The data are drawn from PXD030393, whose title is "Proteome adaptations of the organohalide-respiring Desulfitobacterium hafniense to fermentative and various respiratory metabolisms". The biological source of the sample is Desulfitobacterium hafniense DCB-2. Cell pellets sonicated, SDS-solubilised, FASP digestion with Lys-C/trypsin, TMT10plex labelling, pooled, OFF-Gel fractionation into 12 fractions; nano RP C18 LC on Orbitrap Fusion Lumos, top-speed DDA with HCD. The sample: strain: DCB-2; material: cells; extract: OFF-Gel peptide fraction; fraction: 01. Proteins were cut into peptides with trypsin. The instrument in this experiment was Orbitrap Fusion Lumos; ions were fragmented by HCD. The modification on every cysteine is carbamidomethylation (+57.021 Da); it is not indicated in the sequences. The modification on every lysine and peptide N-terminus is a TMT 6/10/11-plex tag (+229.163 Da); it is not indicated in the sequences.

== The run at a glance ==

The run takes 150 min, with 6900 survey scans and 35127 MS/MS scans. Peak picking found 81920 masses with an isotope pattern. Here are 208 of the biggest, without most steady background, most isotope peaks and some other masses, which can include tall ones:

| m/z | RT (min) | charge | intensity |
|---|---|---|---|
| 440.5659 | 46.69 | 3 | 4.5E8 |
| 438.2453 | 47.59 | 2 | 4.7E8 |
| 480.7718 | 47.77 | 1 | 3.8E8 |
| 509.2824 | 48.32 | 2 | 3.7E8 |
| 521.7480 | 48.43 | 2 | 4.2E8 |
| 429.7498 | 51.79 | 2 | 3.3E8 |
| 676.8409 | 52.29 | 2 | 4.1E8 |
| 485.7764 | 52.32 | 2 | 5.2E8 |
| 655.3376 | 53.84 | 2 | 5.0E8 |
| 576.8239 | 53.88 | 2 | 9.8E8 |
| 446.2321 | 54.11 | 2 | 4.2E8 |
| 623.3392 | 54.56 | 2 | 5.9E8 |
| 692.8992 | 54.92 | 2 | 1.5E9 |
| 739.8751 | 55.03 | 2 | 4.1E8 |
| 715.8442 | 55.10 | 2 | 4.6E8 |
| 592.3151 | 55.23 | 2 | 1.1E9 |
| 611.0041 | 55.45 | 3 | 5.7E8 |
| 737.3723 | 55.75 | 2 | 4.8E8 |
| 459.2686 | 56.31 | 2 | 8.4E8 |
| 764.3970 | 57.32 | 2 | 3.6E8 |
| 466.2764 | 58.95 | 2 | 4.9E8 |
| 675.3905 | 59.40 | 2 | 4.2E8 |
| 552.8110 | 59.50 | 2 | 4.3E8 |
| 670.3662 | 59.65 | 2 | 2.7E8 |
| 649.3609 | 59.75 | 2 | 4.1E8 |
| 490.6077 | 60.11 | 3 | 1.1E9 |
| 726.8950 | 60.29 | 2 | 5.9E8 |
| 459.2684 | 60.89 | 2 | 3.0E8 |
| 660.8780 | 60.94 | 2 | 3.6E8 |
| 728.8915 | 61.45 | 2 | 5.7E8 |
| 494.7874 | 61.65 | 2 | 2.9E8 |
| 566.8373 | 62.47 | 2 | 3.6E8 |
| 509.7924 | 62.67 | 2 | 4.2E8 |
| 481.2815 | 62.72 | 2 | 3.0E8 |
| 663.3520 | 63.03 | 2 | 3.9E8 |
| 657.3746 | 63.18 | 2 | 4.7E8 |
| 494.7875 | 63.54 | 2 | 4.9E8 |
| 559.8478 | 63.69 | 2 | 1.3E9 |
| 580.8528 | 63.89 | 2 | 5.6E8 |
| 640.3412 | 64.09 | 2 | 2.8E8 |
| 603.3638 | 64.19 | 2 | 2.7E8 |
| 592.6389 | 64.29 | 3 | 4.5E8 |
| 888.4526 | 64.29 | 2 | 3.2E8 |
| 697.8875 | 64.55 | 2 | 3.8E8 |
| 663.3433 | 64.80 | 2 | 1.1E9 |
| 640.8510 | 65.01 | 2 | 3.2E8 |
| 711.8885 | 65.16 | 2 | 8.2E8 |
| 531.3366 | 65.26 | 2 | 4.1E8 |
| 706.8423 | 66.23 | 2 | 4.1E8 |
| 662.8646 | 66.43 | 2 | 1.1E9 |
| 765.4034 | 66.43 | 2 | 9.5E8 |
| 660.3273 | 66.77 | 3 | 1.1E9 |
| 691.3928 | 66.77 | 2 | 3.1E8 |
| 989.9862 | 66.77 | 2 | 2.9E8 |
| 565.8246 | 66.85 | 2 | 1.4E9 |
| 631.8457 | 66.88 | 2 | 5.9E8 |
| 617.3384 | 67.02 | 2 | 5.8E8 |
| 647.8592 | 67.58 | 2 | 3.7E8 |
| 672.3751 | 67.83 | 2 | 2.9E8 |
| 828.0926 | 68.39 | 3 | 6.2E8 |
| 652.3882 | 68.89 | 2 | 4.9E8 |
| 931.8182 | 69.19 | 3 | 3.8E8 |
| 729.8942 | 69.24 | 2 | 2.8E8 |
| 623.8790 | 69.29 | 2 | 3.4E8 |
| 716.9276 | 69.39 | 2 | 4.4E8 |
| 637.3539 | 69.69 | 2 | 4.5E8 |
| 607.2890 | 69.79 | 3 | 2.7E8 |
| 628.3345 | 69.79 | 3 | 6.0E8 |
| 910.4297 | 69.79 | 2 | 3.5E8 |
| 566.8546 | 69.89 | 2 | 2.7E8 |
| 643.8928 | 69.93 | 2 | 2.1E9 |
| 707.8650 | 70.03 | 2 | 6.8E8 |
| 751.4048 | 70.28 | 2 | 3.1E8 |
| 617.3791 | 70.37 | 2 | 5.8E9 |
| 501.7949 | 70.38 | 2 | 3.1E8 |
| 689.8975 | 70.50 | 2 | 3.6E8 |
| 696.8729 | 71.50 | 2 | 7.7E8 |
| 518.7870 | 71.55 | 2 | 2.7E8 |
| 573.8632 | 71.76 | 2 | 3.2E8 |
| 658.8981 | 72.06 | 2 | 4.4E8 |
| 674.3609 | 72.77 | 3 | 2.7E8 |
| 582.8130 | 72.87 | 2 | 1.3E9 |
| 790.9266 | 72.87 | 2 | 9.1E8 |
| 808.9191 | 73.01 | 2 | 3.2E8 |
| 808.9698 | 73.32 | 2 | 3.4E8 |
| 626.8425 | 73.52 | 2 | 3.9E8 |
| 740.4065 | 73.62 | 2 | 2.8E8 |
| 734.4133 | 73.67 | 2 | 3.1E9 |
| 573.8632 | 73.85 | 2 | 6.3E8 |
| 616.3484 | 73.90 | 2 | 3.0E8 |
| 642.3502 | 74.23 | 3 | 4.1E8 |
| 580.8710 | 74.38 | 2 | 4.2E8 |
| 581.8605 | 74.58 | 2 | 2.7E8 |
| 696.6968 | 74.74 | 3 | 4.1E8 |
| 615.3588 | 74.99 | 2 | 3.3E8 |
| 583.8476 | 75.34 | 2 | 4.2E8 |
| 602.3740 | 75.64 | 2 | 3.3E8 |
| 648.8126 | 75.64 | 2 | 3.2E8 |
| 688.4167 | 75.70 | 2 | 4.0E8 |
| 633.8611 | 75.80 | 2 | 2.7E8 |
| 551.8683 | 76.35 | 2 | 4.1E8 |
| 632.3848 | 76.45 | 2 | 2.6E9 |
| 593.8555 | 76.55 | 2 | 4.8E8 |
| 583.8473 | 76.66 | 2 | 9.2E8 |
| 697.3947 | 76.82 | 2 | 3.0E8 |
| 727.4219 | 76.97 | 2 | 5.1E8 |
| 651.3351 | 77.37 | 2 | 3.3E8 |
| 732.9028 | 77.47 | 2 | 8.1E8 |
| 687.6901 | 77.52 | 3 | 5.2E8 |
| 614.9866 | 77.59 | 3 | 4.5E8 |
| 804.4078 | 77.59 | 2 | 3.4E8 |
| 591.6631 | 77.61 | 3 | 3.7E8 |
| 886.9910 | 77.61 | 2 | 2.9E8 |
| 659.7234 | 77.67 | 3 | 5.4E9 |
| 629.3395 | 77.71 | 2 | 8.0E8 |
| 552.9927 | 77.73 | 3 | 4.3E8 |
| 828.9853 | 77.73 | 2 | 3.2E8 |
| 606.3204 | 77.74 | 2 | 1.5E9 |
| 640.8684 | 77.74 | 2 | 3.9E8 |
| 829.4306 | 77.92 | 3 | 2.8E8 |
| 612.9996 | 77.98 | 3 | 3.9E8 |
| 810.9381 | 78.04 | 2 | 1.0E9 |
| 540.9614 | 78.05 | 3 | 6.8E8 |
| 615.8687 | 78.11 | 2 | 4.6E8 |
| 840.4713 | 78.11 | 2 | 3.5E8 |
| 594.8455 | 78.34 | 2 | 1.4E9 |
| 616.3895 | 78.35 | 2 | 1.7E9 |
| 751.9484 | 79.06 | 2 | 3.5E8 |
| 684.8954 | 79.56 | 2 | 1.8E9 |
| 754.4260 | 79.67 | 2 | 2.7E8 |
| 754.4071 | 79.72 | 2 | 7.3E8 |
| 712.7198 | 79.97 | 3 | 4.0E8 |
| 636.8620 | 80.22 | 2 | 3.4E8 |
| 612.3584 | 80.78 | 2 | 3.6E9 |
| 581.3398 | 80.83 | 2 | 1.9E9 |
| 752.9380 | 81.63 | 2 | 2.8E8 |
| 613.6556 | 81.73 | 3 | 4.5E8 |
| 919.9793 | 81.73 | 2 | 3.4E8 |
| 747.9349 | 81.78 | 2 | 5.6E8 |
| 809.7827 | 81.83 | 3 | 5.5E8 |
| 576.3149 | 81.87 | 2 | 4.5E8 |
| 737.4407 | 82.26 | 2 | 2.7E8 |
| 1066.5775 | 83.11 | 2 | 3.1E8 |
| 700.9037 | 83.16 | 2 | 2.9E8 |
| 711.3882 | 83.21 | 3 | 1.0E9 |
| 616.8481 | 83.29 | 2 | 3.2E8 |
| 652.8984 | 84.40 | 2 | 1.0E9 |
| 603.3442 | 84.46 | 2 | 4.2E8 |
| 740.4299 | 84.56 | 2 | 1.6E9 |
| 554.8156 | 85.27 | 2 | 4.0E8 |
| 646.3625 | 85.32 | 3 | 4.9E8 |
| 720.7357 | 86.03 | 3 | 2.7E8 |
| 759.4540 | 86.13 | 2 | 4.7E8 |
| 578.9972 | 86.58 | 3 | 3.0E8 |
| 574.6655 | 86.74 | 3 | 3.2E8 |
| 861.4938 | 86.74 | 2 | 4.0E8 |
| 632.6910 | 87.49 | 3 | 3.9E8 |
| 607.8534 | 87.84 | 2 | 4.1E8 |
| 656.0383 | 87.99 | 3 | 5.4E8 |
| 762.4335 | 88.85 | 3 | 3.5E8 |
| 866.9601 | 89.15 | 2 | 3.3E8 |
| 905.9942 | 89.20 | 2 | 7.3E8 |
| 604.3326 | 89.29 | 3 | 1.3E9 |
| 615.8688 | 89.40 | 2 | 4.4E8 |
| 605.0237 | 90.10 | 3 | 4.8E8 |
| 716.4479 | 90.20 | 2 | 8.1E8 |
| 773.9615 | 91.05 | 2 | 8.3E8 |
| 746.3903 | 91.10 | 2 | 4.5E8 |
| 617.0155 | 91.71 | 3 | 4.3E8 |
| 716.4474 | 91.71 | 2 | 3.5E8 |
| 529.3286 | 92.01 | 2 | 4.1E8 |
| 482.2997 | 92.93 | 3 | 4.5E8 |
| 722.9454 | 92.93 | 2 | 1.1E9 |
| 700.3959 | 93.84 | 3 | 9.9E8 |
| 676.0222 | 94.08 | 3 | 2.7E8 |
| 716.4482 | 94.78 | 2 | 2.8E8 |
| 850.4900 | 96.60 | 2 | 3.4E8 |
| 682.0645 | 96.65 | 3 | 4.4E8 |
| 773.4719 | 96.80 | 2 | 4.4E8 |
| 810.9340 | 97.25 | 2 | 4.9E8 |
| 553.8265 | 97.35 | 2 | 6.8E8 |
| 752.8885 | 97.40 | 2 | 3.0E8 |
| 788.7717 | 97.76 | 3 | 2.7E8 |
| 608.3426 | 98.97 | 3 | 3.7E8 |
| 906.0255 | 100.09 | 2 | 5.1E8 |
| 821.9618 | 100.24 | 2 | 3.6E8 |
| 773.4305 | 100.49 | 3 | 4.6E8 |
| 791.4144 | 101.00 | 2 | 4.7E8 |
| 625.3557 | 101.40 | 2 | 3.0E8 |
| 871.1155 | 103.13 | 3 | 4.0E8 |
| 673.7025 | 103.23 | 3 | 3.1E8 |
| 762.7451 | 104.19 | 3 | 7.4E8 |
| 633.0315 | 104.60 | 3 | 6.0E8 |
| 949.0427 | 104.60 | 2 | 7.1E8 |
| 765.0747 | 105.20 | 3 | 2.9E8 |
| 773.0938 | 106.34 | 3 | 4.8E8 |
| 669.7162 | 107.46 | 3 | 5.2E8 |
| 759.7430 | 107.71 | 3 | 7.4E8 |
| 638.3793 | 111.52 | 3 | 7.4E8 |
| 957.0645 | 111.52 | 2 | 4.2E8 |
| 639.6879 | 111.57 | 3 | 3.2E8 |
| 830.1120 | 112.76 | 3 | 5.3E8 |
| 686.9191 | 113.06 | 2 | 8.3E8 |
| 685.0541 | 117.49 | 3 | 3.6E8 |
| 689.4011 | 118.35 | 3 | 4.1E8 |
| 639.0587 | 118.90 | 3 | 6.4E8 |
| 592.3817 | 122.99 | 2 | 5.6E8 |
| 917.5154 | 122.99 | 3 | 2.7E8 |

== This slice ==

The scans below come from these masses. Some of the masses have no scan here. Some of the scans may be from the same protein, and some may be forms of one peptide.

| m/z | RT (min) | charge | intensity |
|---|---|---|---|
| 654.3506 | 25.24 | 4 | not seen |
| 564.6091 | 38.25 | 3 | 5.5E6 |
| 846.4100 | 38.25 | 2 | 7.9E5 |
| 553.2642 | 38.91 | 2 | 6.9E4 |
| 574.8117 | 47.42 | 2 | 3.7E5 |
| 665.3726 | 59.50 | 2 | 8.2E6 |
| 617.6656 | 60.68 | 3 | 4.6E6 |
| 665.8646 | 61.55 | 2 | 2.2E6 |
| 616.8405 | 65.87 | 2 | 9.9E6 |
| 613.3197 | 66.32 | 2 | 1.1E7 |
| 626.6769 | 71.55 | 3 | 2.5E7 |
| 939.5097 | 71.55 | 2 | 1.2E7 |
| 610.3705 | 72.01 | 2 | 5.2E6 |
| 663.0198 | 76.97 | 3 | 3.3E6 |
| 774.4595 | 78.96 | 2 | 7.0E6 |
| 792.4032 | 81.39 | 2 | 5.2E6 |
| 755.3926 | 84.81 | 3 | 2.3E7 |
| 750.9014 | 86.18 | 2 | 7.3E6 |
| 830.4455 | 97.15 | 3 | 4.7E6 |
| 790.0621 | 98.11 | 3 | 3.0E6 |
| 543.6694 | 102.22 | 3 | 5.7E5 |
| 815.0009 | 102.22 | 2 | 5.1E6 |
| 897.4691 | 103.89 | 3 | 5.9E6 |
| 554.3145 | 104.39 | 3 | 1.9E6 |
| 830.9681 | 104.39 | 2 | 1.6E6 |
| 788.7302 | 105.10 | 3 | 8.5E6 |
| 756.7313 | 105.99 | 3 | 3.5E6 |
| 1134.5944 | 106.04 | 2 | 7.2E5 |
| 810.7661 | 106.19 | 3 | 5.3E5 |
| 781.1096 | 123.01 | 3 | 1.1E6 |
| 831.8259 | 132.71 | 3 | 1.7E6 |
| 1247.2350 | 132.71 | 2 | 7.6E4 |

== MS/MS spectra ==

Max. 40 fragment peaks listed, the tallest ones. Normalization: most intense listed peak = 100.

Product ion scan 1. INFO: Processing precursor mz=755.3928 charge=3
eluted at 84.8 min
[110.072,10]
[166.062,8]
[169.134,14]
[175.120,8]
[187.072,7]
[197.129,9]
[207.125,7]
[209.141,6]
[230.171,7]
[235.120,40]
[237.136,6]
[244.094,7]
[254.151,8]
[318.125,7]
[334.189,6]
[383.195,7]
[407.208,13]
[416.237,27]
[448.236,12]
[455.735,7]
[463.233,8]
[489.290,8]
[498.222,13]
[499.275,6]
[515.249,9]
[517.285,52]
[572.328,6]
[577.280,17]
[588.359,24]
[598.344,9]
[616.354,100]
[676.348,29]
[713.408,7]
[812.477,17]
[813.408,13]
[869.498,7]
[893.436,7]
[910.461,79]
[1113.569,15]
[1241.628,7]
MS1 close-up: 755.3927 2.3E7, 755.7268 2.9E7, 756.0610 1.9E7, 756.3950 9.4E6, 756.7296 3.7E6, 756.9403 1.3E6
Interpretation: ADTVPVGEDQIPHVELCR (0.99)
Protein: Tryptophan--tRNA ligase (Dhaf_3426, B8FPL2)
Assignments:
- imm H, 110.07
- VP-CO internal, 169.13
- y1, 175.12
- GE internal, 187.07
- VP internal, 197.13
- PH-CO internal, 207.13
- HV-CO internal, 209.14
- intact tag, 230.17
- PH internal, 235.12
- HV internal, 237.14
- DQ internal, 244.09
- PVG internal, 254.15
- y2-NH3, 318.13
- PHV internal, 334.19
- PVGE internal, 383.20
- y6++, 407.21
- b2, 416.24
- y3, 448.24
- y7++, 455.74
- PHVE internal, 463.23
- a3, 489.29
- PVGED internal, 498.22
- b3-H2O, 499.28
- b3, 517.29
- y4, 577.28
- a4, 588.36
- b4-H2O, 598.34
- b4, 616.35
- y5, 676.35
- b5, 713.41
- b6, 812.48
- y6, 813.41
- b7, 869.50
- y7-NH3, 893.44
- y7, 910.46
- b9, 1113.57
- b10, 1241.63

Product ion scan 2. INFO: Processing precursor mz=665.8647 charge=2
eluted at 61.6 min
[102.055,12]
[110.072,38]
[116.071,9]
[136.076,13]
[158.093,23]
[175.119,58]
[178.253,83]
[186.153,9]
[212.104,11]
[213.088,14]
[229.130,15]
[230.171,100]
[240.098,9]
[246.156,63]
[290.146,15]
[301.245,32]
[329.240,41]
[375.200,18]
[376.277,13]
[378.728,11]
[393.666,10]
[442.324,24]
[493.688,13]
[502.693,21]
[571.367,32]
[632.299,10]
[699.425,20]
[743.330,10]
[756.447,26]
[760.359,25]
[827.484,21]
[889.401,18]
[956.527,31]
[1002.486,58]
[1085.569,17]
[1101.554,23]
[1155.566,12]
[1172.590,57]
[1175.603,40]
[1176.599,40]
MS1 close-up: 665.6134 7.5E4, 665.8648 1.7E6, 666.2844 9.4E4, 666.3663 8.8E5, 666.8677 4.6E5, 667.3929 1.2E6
Interpretation: VLEQGAEQ[+0.9840]AR (0.99)
Protein: Tryptophan--tRNA ligase (Dhaf_3426, B8FPL2)
Assignments:
- imm E, 102.06
- y1-NH3, 158.09
- y1, 175.12
- y2-NH3, 229.13
- intact tag, 230.17
- y2, 246.16
- a1, 301.25
- b1, 329.24
- y3, 375.20
- b2, 442.32
- b3, 571.37
- y6, 632.30
- b4, 699.43
- y7-NH3, 743.33
- b5, 756.45
- y7, 760.36
- b6, 827.48
- y8, 889.40
- b7, 956.53
- y9, 1002.49
- b8, 1085.57

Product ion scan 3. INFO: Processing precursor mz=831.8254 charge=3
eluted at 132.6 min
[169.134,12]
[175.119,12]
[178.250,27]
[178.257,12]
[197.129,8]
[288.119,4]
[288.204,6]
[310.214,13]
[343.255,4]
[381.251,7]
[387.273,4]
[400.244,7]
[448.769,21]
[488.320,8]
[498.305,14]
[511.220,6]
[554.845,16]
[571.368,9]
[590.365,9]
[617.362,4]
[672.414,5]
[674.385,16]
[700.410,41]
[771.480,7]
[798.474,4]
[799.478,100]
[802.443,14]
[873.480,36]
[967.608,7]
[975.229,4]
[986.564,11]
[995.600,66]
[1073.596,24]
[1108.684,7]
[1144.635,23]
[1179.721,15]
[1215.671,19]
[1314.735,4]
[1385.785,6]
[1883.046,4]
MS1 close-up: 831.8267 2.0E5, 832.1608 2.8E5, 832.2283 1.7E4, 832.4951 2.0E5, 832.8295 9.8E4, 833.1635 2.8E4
Interpretation: LIDEVPVLAVAASLAQGETVIR (0.99)
Protein: 3-phosphoshikimate 1-carboxyvinyltransferase (aroA, B8G2R0)
Assignments:
- VP-CO internal, 169.13
- y1, 175.12
- VP internal, 197.13
- GET internal, 288.12
- y2, 288.20
- PVL internal, 310.21
- b1, 343.26
- PVLA internal, 381.25
- y3, 387.27
- y4, 488.32
- b3, 571.37
- y5, 617.36
- a4, 672.41
- y6, 674.39
- b4, 700.41
- a5, 771.48
- b5, 799.48
- y7, 802.44
- y8, 873.48
- a7, 967.61
- y9, 986.56
- b7, 995.60
- y10, 1073.60
- b8, 1108.68
- y11, 1144.64
- b9, 1179.72
- y12, 1215.67
- y13, 1314.74
- y14, 1385.79

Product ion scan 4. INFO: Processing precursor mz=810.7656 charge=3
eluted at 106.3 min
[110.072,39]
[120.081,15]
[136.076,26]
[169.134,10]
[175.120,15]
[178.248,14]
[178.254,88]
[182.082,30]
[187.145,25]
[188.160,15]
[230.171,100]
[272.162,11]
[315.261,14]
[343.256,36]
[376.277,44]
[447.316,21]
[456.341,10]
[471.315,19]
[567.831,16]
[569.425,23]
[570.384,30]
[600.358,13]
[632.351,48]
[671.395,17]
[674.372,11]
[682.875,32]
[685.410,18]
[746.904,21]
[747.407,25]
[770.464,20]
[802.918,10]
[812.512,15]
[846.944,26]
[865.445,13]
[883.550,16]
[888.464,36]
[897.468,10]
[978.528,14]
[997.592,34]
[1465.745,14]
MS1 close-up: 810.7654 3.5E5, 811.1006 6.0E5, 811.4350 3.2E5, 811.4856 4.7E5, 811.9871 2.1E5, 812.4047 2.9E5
Interpretation: IAGVLEANHETQEATLTLGAY (0.99)
Protein: ResB family protein (Dhaf_3358, B8G2M6)
Assignments:
- imm H, 110.07
- imm Y, 136.08
- y1, 182.08
- intact tag, 230.17
- TLG internal, 272.16
- a1, 315.26
- b1, 343.26
- b3, 471.32
- b9++, 567.83
- b4, 570.38
- b10++, 632.35
- b11++, 682.88
- b12++, 746.90
- b12++ 13C, 747.41
- b13-NH3++, 802.92
- b6, 812.51
- b14++, 846.94
- b7, 883.55
- b15-H2O++, 888.46
- b15++, 897.47
- b8, 997.59

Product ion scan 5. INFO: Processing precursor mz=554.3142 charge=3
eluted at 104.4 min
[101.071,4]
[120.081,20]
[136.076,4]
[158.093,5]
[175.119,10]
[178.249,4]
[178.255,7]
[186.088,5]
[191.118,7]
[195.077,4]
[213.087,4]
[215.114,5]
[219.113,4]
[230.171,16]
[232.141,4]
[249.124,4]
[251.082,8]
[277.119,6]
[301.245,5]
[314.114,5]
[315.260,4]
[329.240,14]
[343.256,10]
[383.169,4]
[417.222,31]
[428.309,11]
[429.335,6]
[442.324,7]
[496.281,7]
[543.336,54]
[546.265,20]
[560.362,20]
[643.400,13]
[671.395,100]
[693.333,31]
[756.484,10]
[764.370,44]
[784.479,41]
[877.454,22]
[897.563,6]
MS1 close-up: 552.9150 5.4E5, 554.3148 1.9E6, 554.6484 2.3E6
Interpretation: VVDQILAFEGQGR (0.99)
Protein: ABC transporter related (Dhaf_3220, B8G1I7)
Assignments:
- imm Q, 101.07
- imm F, 120.08
- y1-NH3, 158.09
- y1, 175.12
- GQ internal, 186.09
- AF-CO internal, 191.12
- y2-NH3, 215.11
- AF internal, 219.11
- intact tag, 230.17
- y2, 232.14
- FE-CO internal, 249.12
- FE internal, 277.12
- a1, 301.25
- b1, 329.24
- y4, 417.22
- b2, 428.31
- b3, 543.34
- y5, 546.27
- a4, 643.40
- b4, 671.40
- y6, 693.33
- a5, 756.48
- y7, 764.37
- b5, 784.48
- y8, 877.45
- b6, 897.56

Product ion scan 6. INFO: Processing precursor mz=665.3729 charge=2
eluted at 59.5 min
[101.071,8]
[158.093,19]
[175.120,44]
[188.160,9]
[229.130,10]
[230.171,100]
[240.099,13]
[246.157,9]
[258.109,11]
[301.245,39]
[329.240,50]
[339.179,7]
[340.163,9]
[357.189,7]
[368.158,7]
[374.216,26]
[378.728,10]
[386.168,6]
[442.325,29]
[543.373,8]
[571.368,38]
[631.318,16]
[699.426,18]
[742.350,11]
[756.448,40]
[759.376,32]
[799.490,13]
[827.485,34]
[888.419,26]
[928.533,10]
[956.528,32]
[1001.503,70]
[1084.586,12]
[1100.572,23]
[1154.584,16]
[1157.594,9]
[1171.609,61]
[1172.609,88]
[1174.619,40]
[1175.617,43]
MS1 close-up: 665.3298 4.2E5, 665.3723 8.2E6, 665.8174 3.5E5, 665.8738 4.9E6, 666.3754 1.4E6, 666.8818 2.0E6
Against scan 2, the neutral mass is about 0.98 Da lighter. Recurring here: that scan's b2, b3, b4, b5, b6, b7, y1 and y2. Shifted by that mass: scan 2's b8 to 1084.59, y3 to 374.22, y6 to 631.32, y7 to 759.38, y8 to 888.42.
Interpretation: VLEQGAEQAR (0.99)
Protein: Tryptophan--tRNA ligase (Dhaf_3426, B8FPL2)
Assignments:
- imm Q, 101.07
- y1-NH3, 158.09
- y1, 175.12
- y2-NH3, 229.13
- intact tag, 230.17
- EQ-H2O internal, 240.10
- y2, 246.16
- EQ internal, 258.11
- a1, 301.25
- b1, 329.24
- y3-NH3, 357.19
- y3, 374.22
- EQGA internal, 386.17
- b2, 442.33
- a3, 543.37
- b3, 571.37
- y6, 631.32
- b4, 699.43
- y7-NH3, 742.35
- b5, 756.45
- y7, 759.38
- a6, 799.49
- b6, 827.49
- y8, 888.42
- a7, 928.53
- b7, 956.53
- y9, 1001.50
- b8, 1084.59

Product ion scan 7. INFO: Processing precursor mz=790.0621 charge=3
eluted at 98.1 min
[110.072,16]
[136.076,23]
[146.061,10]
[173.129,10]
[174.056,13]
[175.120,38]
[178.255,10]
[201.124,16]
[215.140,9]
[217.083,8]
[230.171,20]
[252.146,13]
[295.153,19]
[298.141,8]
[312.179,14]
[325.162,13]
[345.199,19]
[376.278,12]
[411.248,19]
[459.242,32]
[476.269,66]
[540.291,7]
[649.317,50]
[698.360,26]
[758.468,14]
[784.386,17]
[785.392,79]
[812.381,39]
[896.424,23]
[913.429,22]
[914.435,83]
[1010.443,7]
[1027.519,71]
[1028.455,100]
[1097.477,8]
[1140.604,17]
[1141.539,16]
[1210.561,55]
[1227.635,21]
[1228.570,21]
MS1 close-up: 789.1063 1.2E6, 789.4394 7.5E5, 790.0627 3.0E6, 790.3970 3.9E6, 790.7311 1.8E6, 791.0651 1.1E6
Interpretation: DNW[+3.9949]YTDLSIIESGTEVHR (0.90)
Protein: ResB family protein (Dhaf_3358, B8G2M6)
Assignments:
- imm H, 110.07
- imm Y, 136.08
- LS-CO internal, 173.13
- y1, 175.12
- LS internal, 201.12
- TD internal, 217.08
- intact tag, 230.17
- y2-NH3, 295.15
- y2, 312.18
- b1, 345.20
- y3, 411.25
- b2, 459.24
- y4, 540.29
- b3, 649.32
- y6, 698.36
- precursor-NH3+++, 784.39
- y7, 785.39
- b4, 812.38
- y8-H2O, 896.42
- b5, 913.43
- y8, 914.44
- b6-H2O, 1010.44
- y9, 1027.52
- b6, 1028.46
- y10, 1140.60
- b7, 1141.54
- b8-H2O, 1210.56
- y11, 1227.64
- b8, 1228.57

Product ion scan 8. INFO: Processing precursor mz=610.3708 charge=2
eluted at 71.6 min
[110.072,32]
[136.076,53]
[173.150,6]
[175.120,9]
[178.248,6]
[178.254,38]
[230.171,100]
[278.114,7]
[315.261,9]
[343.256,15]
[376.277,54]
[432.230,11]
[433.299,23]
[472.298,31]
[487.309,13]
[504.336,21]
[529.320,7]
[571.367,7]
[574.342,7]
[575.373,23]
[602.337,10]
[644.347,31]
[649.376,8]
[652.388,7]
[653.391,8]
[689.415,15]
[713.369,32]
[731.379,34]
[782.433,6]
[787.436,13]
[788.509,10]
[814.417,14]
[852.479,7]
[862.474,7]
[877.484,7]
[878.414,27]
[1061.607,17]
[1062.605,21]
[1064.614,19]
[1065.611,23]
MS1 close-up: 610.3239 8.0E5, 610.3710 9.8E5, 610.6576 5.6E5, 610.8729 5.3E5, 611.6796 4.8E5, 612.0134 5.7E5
Interpretation: SDGLIEK (0.60); else LEVTDGK (0.15)
Protein: ResB family protein (Dhaf_3358, B8G2M6), if the peptide is right
Assignments, assuming the first:
- intact tag, 230.17
- y1, 376.28
- b2, 432.23
- y2-H2O, 487.31
- a4, 574.34
- b4, 602.34
- y5, 788.51

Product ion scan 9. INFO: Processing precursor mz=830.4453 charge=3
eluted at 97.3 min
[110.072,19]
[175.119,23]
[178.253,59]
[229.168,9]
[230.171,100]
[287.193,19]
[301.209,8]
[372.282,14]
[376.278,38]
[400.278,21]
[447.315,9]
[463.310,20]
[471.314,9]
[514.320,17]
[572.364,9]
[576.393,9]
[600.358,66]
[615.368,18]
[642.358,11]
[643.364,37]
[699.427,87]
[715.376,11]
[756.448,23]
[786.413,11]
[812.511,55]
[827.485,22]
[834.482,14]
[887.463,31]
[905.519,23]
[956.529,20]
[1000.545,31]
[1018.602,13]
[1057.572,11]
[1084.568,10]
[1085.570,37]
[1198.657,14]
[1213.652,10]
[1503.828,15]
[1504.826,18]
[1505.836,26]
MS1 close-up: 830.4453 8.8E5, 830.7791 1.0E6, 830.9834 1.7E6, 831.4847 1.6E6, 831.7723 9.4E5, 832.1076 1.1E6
Interpretation: AVAEVIPTSDGGVLTASQM[+15.9949]LER (0.90)
Protein: ABC transporter related (Dhaf_3220, B8G1I7)
Assignments:
- y1, 175.12
- intact tag, 230.17
- b1, 301.21
- a2, 372.28
- b2, 400.28
- b3, 471.31
- a4, 572.36
- b4, 600.36
- b5, 699.43
- y6-CH4SO, 715.38
- y7-CH4SO, 786.41
- b6, 812.51
- y8-CH4SO, 887.46
- y9-CH4SO, 1000.55
- y12-CH4SO, 1213.65
Likely co-fragmented peptide: GLNELAEEISK, 2+, precursor 830.98. Ions: y1 376.28, y2 463.31, b3 514.32, y3 576.39, b4 643.36, b5 756.45, b6 827.49, y5 834.48, y6 905.52, b7 956.53, y7 1018.60, b8 1085.57, b9 1198.66

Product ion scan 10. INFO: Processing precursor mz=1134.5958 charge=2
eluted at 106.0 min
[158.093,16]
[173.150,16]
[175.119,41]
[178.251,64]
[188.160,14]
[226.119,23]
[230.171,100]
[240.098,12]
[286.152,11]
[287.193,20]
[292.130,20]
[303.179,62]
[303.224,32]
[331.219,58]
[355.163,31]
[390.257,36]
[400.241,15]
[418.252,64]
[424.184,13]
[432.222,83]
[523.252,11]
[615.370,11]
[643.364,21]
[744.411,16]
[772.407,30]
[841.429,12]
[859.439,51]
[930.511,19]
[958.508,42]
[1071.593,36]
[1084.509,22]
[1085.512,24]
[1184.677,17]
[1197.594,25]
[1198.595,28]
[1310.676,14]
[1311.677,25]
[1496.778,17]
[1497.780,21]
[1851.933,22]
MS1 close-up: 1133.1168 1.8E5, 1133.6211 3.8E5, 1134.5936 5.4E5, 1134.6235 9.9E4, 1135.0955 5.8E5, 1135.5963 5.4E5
Interpretation: TSPQESVILYQVFDEQR (0.99)
Protein: ResB family protein (Dhaf_3358, B8G2M6)
Assignments:
- y1-NH3, 158.09
- y1, 175.12
- PQ internal, 226.12
- intact tag, 230.17
- y2-NH3, 286.15
- YQ internal, 292.13
- y2, 303.18
- a1, 303.22
- b1, 331.22
- PQE internal, 355.16
- a2, 390.26
- b2-H2O, 400.24
- b2, 418.25
- y3, 432.22
- a4, 615.37
- b4, 643.36
- a5, 744.41
- b5, 772.41
- b6-H2O, 841.43
- b6, 859.44
- a7, 930.51
- b7, 958.51
- b8, 1071.59
- y8, 1084.51
- y8 13C, 1085.51
- b9, 1184.68
- y9, 1197.59
- y9 13C, 1198.60
- y10, 1310.68
- y12, 1496.78
- y12 13C, 1497.78

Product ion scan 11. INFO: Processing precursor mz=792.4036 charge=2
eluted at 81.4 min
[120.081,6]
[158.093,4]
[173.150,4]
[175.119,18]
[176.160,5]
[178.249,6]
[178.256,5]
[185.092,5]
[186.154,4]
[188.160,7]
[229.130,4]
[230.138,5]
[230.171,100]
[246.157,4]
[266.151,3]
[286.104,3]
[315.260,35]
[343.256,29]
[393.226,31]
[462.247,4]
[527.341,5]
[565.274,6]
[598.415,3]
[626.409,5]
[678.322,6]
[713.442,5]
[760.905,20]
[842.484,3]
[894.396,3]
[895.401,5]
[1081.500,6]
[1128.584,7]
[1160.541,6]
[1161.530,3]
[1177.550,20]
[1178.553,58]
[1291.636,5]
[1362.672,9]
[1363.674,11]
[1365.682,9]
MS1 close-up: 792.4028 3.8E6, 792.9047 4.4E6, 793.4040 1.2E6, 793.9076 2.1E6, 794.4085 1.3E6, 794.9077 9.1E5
Interpretation: LPSVSESM[+15.9949]DFAR (0.99)
Protein: AAA ATPase central domain protein (Dhaf_2759, B8FWH2)
Assignments:
- imm F, 120.08
- y1-NH3, 158.09
- y1, 175.12
- y2-NH3, 229.13
- intact tag, 230.17
- y2, 246.16
- a1, 315.26
- b1, 343.26
- y3, 393.23
- b3, 527.34
- a4, 598.42
- b4, 626.41
- y6-CH4SO, 678.32
- b5, 713.44
- b6, 842.48
- y8-CH4SO, 894.40
- y11-CH4SO, 1177.55

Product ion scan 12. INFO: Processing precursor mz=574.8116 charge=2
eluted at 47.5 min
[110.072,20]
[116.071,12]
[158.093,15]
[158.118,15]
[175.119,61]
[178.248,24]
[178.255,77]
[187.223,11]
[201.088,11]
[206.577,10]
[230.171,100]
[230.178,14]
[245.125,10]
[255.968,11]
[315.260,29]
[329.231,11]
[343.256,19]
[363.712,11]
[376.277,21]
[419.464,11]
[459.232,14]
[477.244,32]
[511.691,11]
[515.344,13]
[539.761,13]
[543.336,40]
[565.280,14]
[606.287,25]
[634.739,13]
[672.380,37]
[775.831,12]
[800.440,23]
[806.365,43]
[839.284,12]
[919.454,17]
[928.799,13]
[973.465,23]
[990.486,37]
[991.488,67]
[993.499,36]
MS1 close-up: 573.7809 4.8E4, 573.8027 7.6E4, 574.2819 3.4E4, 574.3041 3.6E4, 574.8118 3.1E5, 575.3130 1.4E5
Interpretation: IAEEQSSR (0.98)
Protein: ABC transporter related (Dhaf_3220, B8G1I7)
Assignments:
- y1-NH3, 158.09
- y1, 175.12
- intact tag, 230.17
- y2-NH3, 245.13
- a1, 315.26
- b1, 343.26
- y4-H2O, 459.23
- y4, 477.24
- a3, 515.34
- b3, 543.34
- y5, 606.29
- b4, 672.38
- b5, 800.44
- y7, 806.37

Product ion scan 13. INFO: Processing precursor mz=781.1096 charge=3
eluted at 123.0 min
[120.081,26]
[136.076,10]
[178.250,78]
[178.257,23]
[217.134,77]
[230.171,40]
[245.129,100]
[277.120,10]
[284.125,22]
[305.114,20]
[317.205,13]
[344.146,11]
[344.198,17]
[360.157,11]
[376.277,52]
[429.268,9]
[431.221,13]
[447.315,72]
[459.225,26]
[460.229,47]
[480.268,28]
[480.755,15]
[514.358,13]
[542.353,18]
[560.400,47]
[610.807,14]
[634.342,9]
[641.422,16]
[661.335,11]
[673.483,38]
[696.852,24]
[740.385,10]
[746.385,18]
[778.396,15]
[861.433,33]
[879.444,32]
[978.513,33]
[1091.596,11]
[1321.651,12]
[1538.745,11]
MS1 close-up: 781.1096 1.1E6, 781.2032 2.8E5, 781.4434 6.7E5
Interpretation: SYPGSGTVIDDFSIILAK (0.99)
Protein: ABC transporter related (Dhaf_3220, B8G1I7)
Assignments:
- imm F, 120.08
- imm Y, 136.08
- intact tag, 230.17
- b1, 317.21
- IDD internal, 344.15
- y1, 376.28
- y2, 447.32
- b2, 480.27
- y3, 560.40
- b4, 634.34
- y4, 673.48
- b6, 778.40
- b7-H2O, 861.43
- b7, 879.44
- b8, 978.51
- b9, 1091.60
- b11, 1321.65

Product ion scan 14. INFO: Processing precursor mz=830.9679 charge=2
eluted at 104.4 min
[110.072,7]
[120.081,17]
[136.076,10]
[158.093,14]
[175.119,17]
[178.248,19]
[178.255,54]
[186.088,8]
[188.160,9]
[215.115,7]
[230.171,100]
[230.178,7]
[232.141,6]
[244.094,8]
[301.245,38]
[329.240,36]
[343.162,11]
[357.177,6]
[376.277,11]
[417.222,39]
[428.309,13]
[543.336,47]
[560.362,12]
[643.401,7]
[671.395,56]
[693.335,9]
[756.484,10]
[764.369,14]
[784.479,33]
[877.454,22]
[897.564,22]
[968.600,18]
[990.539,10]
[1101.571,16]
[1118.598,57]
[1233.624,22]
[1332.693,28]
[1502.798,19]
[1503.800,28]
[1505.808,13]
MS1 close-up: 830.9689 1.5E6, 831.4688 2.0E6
Same neutral mass as scan 5, at another charge and at about the same time. Recurring here: that scan's b5, b6, y1, y2, y4, y6, y7 and y8.
Interpretation: VVDQILAFEGQGR (0.99)
Protein: ABC transporter related (Dhaf_3220, B8G1I7)
Assignments:
- imm F, 120.08
- y1-NH3, 158.09
- y1, 175.12
- GQ internal, 186.09
- y2-NH3, 215.12
- intact tag, 230.17
- y2, 232.14
- DQ internal, 244.09
- a1, 301.25
- b1, 329.24
- VDQ internal, 343.16
- DQI internal, 357.18
- y4, 417.22
- b2, 428.31
- b3, 543.34
- a4, 643.40
- b4, 671.40
- y6, 693.34
- a5, 756.48
- y7, 764.37
- b5, 784.48
- y8, 877.45
- b6, 897.56
- b7, 968.60
- y9, 990.54
- y10-NH3, 1101.57
- y10, 1118.60
- y11, 1233.62
- y12, 1332.69

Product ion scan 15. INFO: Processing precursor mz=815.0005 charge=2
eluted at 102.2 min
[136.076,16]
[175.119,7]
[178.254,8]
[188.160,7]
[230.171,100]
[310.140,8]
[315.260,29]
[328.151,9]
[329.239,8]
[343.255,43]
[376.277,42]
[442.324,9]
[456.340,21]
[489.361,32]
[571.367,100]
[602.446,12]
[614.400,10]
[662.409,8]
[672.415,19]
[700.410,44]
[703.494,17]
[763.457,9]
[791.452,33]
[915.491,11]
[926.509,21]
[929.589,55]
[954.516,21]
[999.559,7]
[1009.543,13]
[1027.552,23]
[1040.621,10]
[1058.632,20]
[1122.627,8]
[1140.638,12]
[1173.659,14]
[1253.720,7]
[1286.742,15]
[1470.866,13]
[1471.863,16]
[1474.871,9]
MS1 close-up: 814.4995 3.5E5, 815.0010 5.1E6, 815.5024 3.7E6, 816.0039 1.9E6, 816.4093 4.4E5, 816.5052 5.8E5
Interpretation: LLDEPETILK (0.99)
Protein: Tryptophan--tRNA ligase (trpS, B8FS34)
Assignments:
- intact tag, 230.17
- PET-H2O internal, 310.14
- a1, 315.26
- PET internal, 328.15
- b1, 343.26
- y1, 376.28
- b2, 456.34
- y2, 489.36
- b3, 571.37
- y3, 602.45
- a4, 672.42
- b4, 700.41
- y4, 703.49
- b6, 926.51
- y6, 929.59
- a7, 999.56
- b7-H2O, 1009.54
- b7, 1027.55
- y7-H2O, 1040.62
- y7, 1058.63
- b8-H2O, 1122.63
- b8, 1140.64
- y8, 1173.66
- b9, 1253.72
- y9, 1286.74

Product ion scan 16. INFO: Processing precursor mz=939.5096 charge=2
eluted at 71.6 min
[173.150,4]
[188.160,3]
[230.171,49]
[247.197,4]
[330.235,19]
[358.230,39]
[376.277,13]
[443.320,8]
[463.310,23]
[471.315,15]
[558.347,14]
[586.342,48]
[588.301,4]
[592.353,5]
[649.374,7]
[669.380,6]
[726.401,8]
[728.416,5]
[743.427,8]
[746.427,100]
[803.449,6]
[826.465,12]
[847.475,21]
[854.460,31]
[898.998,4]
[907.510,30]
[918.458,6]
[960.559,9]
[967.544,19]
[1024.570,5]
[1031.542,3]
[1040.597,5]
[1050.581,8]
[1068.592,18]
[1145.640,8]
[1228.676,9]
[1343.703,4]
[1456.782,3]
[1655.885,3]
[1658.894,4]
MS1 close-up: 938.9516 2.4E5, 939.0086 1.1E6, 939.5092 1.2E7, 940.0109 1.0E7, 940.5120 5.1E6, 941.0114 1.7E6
Interpretation: QLDM[+15.9949]GQLTPGESK (0.99)
Protein: ResB family protein (Dhaf_3358, B8G2M6)
Assignments:
- intact tag, 230.17
- a1, 330.24
- b1, 358.23
- y1, 376.28
- a2, 443.32
- y2, 463.31
- b2, 471.32
- a3, 558.35
- b3, 586.34
- y3, 592.35
- y4, 649.37
- b4-CH4SO, 669.38
- b5-CH4SO, 726.40
- y5-H2O, 728.42
- y5, 746.43
- y6, 847.48
- b6-CH4SO, 854.46
- precursor-CH4SO++, 907.51
- b6, 918.46
- y7, 960.56
- b7-CH4SO, 967.54
- b7, 1031.54
- b8-CH4SO, 1068.59
- y9, 1145.64
- y10-CH4SO, 1228.68
- y11-CH4SO, 1343.70
- y12-CH4SO, 1456.78

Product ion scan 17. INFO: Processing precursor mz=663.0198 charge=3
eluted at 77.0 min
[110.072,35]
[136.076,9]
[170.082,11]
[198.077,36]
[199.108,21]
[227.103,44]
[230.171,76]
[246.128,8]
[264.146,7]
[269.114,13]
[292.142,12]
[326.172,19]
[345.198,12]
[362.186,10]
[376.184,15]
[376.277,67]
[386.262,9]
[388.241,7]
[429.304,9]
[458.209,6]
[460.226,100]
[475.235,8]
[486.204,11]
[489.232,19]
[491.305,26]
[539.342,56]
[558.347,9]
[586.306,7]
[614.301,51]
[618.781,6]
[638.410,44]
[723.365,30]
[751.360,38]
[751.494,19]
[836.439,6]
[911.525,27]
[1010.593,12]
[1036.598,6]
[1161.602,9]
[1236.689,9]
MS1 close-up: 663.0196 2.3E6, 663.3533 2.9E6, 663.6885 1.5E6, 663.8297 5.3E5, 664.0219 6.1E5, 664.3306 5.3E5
Interpretation: DDPGHPEVCIVYK (0.99)
Protein: Tryptophan--tRNA ligase (Dhaf_3426, B8FPL2)
Assignments:
- imm H, 110.07
- imm Y, 136.08
- PE-CO internal, 199.11
- PE internal, 227.10
- intact tag, 230.17
- PGH internal, 292.14
- PEV internal, 326.17
- b1, 345.20
- b5++, 376.18
- y1, 376.28
- b2, 460.23
- PEVC internal, 486.20
- b7++, 489.23
- y2, 539.34
- a4, 586.31
- b4, 614.30
- b9++, 618.78
- y3, 638.41
- a5, 723.37
- b5, 751.36
- y4, 751.49
- y5, 911.53
- y6, 1010.59
- y8, 1236.69

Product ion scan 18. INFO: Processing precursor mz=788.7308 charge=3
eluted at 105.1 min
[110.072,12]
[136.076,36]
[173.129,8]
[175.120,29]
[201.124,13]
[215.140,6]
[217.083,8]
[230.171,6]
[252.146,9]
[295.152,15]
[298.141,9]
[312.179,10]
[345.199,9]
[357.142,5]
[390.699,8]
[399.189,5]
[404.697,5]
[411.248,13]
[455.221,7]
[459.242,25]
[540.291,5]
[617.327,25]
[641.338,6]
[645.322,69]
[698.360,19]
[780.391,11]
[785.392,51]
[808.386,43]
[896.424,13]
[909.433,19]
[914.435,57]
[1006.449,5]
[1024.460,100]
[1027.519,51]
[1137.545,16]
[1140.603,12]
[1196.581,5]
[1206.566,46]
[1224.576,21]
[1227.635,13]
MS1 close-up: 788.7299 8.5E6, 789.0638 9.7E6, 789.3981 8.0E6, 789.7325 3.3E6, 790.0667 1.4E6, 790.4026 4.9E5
Against scan 7, the neutral mass is about 3.99 Da lighter. Recurring here: scan 7's y3, y4, y6, y7, y8, y9, y10 and y11. Moved by the same mass: that scan's b3 to 645.32, b4 to 808.39, b5 to 909.43, b6 to 1024.46, b7 to 1137.55.
Interpretation: DNWYTDLSIIESGTEVHR (0.99)
Protein: ResB family protein (Dhaf_3358, B8G2M6)
Assignments:
- imm H, 110.07
- imm Y, 136.08
- LS-CO internal, 173.13
- y1, 175.12
- LS internal, 201.12
- TD internal, 217.08
- intact tag, 230.17
- y2-NH3, 295.15
- y2, 312.18
- b1, 345.20
- y3, 411.25
- b2, 459.24
- y4, 540.29
- a3, 617.33
- y5, 641.34
- b3, 645.32
- y6, 698.36
- a4, 780.39
- y7, 785.39
- b4, 808.39
- y8-H2O, 896.42
- b5, 909.43
- y8, 914.44
- b6-H2O, 1006.45
- b6, 1024.46
- y9, 1027.52
- b7, 1137.55
- y10, 1140.60
- a8, 1196.58
- b8-H2O, 1206.57
- b8, 1224.58
- y11, 1227.64

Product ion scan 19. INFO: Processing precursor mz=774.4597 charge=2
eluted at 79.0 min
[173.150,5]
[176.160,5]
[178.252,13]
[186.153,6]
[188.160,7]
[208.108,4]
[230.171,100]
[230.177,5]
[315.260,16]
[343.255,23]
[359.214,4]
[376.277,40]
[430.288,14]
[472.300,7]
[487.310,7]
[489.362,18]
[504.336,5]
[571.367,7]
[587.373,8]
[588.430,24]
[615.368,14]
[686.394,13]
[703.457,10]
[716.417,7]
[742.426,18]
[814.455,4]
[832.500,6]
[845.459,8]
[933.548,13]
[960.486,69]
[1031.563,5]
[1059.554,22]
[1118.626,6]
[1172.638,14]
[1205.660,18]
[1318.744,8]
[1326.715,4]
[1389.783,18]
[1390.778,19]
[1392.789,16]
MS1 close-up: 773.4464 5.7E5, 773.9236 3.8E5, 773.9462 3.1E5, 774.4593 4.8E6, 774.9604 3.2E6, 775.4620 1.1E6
Interpretation: LSGQTEDVLK (0.99)
Protein: ResB family protein (Dhaf_3358, B8G2M6)
Assignments:
- intact tag, 230.17
- a1, 315.26
- b1, 343.26
- y1, 376.28
- b2, 430.29
- b3, 487.31
- y2, 489.36
- a4, 587.37
- y3, 588.43
- b4, 615.37
- y4, 703.46
- b5, 716.42
- y5, 832.50
- b6, 845.46
- y6, 933.55
- b7, 960.49
- a8, 1031.56
- b8, 1059.55
- y8, 1118.63
- b9, 1172.64
- y9, 1205.66

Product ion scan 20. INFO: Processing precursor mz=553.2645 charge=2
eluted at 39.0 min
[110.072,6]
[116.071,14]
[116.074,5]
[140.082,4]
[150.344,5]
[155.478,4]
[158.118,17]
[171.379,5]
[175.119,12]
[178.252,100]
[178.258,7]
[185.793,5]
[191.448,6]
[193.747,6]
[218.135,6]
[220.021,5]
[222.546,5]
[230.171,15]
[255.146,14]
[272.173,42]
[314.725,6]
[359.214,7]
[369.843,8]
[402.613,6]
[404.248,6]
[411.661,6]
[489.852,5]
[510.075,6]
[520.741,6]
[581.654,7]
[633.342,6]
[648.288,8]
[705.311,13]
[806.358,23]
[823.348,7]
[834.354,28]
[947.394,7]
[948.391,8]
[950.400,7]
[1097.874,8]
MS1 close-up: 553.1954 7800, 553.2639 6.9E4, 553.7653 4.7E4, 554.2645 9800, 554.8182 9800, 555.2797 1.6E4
Interpretation: EECGEPR (0.85)
Protein: 3-phosphoshikimate 1-carboxyvinyltransferase (aroA, B8G2R0)
Assignments:
- y1, 175.12
- intact tag, 230.17
- y2-NH3, 255.15
- y2, 272.17
- b1, 359.21
- b3, 648.29
- b4, 705.31
- a5, 806.36
- b5, 834.35

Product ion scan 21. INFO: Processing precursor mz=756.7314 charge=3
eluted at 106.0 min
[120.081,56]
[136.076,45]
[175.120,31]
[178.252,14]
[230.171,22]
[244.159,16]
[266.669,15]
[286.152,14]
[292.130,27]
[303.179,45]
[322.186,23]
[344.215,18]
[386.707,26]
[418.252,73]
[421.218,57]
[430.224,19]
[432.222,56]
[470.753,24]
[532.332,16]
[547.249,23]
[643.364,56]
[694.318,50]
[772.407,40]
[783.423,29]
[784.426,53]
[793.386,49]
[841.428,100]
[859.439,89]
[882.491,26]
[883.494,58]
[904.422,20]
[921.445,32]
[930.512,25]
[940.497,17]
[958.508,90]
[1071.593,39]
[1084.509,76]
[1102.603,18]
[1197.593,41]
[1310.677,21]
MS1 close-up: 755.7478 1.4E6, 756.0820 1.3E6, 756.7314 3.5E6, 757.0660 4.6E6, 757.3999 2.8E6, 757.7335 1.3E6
The same neutral mass as scan 10, at another charge and at about the same time. The peaks in common include that scan's b7, b8, y1, y2, y3, y8, y9 and y10.
Interpretation: TSPQESVILYQVFDEQR (0.99)
Protein: ResB family protein (Dhaf_3358, B8G2M6)
Assignments:
- imm F, 120.08
- imm Y, 136.08
- y1, 175.12
- intact tag, 230.17
- y2-NH3, 286.15
- YQ internal, 292.13
- y2, 303.18
- b2, 418.25
- y3, 432.22
- y4, 547.25
- b4, 643.36
- y5, 694.32
- b5, 772.41
- y6, 793.39
- b6-H2O, 841.43
- b6, 859.44
- y7-NH3, 904.42
- y7, 921.45
- a7, 930.51
- b7-H2O, 940.50
- b7, 958.51
- b8, 1071.59
- y8, 1084.51
- y9, 1197.59
- y10, 1310.68

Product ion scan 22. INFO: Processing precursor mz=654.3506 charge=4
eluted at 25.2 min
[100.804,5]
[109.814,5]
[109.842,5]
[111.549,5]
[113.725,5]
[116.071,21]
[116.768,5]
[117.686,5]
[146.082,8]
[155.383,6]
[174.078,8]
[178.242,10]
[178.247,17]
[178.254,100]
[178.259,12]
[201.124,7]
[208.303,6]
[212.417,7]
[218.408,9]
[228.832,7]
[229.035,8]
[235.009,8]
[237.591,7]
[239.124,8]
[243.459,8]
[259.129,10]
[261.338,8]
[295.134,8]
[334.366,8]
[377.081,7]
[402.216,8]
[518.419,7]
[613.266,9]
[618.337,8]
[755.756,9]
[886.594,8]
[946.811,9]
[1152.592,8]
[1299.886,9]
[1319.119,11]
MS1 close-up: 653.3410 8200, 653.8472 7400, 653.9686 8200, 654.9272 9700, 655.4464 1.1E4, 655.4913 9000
Interpretation: no peptide assigned

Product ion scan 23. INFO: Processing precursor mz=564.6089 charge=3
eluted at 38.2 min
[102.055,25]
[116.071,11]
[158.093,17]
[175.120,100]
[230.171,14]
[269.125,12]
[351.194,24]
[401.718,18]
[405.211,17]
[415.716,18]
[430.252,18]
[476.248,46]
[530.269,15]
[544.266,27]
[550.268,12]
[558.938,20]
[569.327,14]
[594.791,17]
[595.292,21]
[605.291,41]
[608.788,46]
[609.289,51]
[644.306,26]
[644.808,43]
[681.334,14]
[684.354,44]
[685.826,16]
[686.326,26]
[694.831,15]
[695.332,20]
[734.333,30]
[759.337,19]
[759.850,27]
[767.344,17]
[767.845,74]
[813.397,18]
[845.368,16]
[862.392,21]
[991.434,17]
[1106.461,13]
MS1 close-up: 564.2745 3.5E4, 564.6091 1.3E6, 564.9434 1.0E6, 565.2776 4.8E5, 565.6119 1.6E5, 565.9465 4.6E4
Interpretation: AERDEQEEATER (0.99)
Protein: ABC transporter related (Dhaf_3220, B8G1I7)
Assignments:
- imm E, 102.06
- y1-NH3, 158.09
- y1, 175.12
- intact tag, 230.17
- b4++, 351.19
- y3, 405.21
- b5++, 415.72
- b2, 430.25
- y4, 476.25
- b7++, 544.27
- precursor-NH3+++, 558.94
- b3-NH3, 569.33
- y5, 605.29
- b8++, 608.79
- b8++ 13C, 609.29
- b9++, 644.31
- b4-NH3, 684.35
- b10-H2O++, 685.83
- b10-H2O++ 13C, 686.33
- b10++, 694.83
- b10++ 13C, 695.33
- y6, 734.33
- b5-NH3, 813.40
- y7-NH3, 845.37
- y7, 862.39
- y8, 991.43
- y9, 1106.46

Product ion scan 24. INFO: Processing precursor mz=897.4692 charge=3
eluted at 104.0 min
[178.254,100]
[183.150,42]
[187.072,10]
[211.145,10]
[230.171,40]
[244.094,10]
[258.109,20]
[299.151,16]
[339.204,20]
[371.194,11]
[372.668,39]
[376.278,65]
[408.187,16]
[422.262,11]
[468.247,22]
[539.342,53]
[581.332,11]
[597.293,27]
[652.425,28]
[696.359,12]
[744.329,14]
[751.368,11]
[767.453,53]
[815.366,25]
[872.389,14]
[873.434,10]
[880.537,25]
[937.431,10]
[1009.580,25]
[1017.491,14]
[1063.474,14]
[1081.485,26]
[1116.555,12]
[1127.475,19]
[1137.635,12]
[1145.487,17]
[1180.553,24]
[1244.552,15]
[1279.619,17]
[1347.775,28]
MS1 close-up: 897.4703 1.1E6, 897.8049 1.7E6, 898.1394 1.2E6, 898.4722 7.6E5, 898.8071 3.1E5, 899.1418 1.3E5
Interpretation: GYM[+15.9949]M[+15.9949]AGEGSVVPIQEIDLYK (0.99)
Protein: ResB family protein (Dhaf_3358, B8G2M6)
Assignments:
- PI-CO internal, 183.15
- GE internal, 187.07
- PI internal, 211.15
- intact tag, 230.17
- GEG internal, 244.09
- QE internal, 258.11
- PIQ internal, 339.20
- IQE internal, 371.19
- y1, 376.28
- a2, 422.26
- PIQE internal, 468.25
- y2, 539.34
- PIQEI internal, 581.33
- b3, 597.29
- y3, 652.43
- PIQEID internal, 696.36
- b4, 744.33
- b5-CH4SO, 751.37
- y4, 767.45
- b5, 815.37
- b6, 872.39
- y5, 880.54
- b7-CH4SO, 937.43
- y6, 1009.58
- b9-CH4SO, 1081.49
- b9-H2O, 1127.48
- y7, 1137.64
- b9, 1145.49
- b10-CH4SO, 1180.55
- b10, 1244.55
- b11-CH4SO, 1279.62
- y9, 1347.78

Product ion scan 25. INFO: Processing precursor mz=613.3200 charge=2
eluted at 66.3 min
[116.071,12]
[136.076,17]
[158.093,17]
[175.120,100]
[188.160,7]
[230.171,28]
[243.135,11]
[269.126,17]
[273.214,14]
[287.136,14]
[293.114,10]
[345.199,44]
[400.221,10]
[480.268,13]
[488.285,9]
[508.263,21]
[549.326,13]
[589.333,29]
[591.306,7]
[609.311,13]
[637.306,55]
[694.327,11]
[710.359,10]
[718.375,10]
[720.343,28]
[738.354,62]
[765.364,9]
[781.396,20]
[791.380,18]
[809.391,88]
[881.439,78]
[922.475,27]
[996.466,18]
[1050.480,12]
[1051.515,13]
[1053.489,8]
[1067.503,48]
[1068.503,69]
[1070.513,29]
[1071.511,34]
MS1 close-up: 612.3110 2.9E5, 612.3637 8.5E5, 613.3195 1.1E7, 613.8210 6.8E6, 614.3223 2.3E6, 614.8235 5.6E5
Interpretation: DYETALER (0.99)
Protein: ABC transporter related (Dhaf_3220, B8G1I7)
Assignments:
- imm Y, 136.08
- y1-NH3, 158.09
- y1, 175.12
- intact tag, 230.17
- LE internal, 243.14
- y2-NH3, 287.14
- YE internal, 293.11
- b1, 345.20
- y3-NH3, 400.22
- a2, 480.27
- y4, 488.29
- b2, 508.26
- y5, 589.33
- a3, 609.31
- b3, 637.31
- a4, 710.36
- y6, 718.38
- b4-H2O, 720.34
- b4, 738.35
- a5, 781.40
- b5-H2O, 791.38
- b5, 809.39
- y7, 881.44
- b6, 922.48
- b7, 1051.52

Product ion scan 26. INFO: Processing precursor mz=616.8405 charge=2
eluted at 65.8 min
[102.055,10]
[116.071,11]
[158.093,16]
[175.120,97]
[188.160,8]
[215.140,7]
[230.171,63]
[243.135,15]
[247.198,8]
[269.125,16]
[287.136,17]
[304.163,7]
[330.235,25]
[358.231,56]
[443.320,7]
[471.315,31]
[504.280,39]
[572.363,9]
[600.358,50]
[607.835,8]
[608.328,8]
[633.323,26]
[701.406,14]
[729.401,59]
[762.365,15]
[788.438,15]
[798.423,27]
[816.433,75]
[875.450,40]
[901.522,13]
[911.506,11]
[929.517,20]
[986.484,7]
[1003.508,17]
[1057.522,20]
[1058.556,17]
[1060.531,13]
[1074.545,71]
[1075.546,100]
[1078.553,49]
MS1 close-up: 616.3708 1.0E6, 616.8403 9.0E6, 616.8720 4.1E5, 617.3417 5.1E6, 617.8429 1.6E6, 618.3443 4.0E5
Interpretation: QLEESLER (0.99)
Protein: ABC transporter related (Dhaf_3220, B8G1I7)
Assignments:
- imm E, 102.06
- y1-NH3, 158.09
- y1, 175.12
- LE-CO internal, 215.14
- intact tag, 230.17
- LE internal, 243.14
- y2-NH3, 287.14
- y2, 304.16
- a1, 330.24
- b1, 358.23
- a2, 443.32
- b2, 471.32
- y4, 504.28
- a3, 572.36
- b3, 600.36
- precursor-H2O++, 607.84
- precursor-NH3++, 608.33
- y5, 633.32
- a4, 701.41
- b4, 729.40
- y6, 762.37
- a5, 788.44
- b5-H2O, 798.42
- b5, 816.43
- y7, 875.45
- a6, 901.52
- b6-H2O, 911.51
- b6, 929.52
- b7, 1058.56

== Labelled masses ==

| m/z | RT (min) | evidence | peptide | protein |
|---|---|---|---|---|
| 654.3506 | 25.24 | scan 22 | unknown | - |
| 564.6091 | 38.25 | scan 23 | AERDEQEEATER | ABC transporter related (B8G1I7) |
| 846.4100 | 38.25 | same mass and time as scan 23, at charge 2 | AERDEQEEATER | ABC transporter related (B8G1I7) |
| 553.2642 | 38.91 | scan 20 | EECGEPR | aroA |
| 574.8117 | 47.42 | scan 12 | IAEEQSSR | ABC transporter related (B8G1I7) |
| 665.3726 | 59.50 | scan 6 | VLEQGAEQAR | Tryptophan--tRNA ligase (B8FPL2) |
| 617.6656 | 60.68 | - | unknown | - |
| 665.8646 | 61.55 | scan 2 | VLEQGAEQ[+0.9840]AR | Tryptophan--tRNA ligase (B8FPL2) |
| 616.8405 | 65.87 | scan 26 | QLEESLER | ABC transporter related (B8G1I7) |
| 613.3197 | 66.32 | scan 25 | DYETALER | ABC transporter related (B8G1I7) |
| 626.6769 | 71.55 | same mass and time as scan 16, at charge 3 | QLDM[+15.9949]GQLTPGESK | ResB family protein (B8G2M6) |
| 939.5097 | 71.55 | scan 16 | QLDM[+15.9949]GQLTPGESK | ResB family protein (B8G2M6) |
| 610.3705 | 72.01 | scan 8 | SDGLIEK (uncertain) | ResB family protein (B8G2M6), if the peptide is right |
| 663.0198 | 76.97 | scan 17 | DDPGHPEVCIVYK | Tryptophan--tRNA ligase (B8FPL2) |
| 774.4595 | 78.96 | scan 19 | LSGQTEDVLK | ResB family protein (B8G2M6) |
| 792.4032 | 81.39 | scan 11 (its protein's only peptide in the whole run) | LPSVSESM[+15.9949]DFAR | AAA ATPase central domain protein (B8FWH2) (rests on one peptide) |
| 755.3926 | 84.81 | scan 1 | ADTVPVGEDQIPHVELCR | Tryptophan--tRNA ligase (B8FPL2) |
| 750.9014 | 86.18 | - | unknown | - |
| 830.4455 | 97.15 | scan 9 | AVAEVIPTSDGGVLTASQM[+15.9949]LER | ABC transporter related (B8G1I7) |
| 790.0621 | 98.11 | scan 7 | DNW[+3.9949]YTDLSIIESGTEVHR | ResB family protein (B8G2M6) |
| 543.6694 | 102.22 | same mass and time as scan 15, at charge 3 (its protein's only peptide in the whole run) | LLDEPETILK | trpS (rests on one peptide) |
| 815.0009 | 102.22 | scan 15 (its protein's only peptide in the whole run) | LLDEPETILK | trpS (rests on one peptide) |
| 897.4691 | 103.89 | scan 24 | GYM[+15.9949]M[+15.9949]AGEGSVVPIQEIDLYK | ResB family protein (B8G2M6) |
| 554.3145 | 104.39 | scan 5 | VVDQILAFEGQGR | ABC transporter related (B8G1I7) |
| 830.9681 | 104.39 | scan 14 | VVDQILAFEGQGR | ABC transporter related (B8G1I7) |
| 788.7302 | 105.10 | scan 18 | DNWYTDLSIIESGTEVHR | ResB family protein (B8G2M6) |
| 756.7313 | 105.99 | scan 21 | TSPQESVILYQVFDEQR | ResB family protein (B8G2M6) |
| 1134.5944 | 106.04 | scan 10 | TSPQESVILYQVFDEQR | ResB family protein (B8G2M6) |
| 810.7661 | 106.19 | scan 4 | IAGVLEANHETQEATLTLGAY | ResB family protein (B8G2M6) |
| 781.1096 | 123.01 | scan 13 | SYPGSGTVIDDFSIILAK | ABC transporter related (B8G1I7) |
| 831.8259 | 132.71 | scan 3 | LIDEVPVLAVAASLAQGETVIR | aroA |
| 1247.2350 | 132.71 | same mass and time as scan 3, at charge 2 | LIDEVPVLAVAASLAQGETVIR | aroA |

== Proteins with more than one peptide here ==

- Scans 1, 2, 6 and 17: 3 peptides of Tryptophan--tRNA ligase (Dhaf_3426, B8FPL2). These scans cover residues 145-162, 231-243 and 300-309 of its 326 residues.
- Scans 3 and 20: 2 peptides of 3-phosphoshikimate 1-carboxyvinyltransferase (aroA, B8G2R0). These scans cover residues 290-296 and 319-340 of its 435 residues.
- Scans 4, 7, 10, 16, 18, 19, 21 and 24: 6 peptides of ResB family protein (Dhaf_3358, B8G2M6). These scans cover residues 116-125, 186-205, 230-247, 310-339 and 391-411 of its 434 residues. Scan 8 may belong here too.
- Scans 5, 9, 12, 13, 14, 23, 25 and 26: 7 peptides of ABC transporter related (Dhaf_3220, B8G1I7). These scans cover residues 100-107, 248-259, 327-344, 406-427, 504-516, 535-542 and 629-636 of its 653 residues.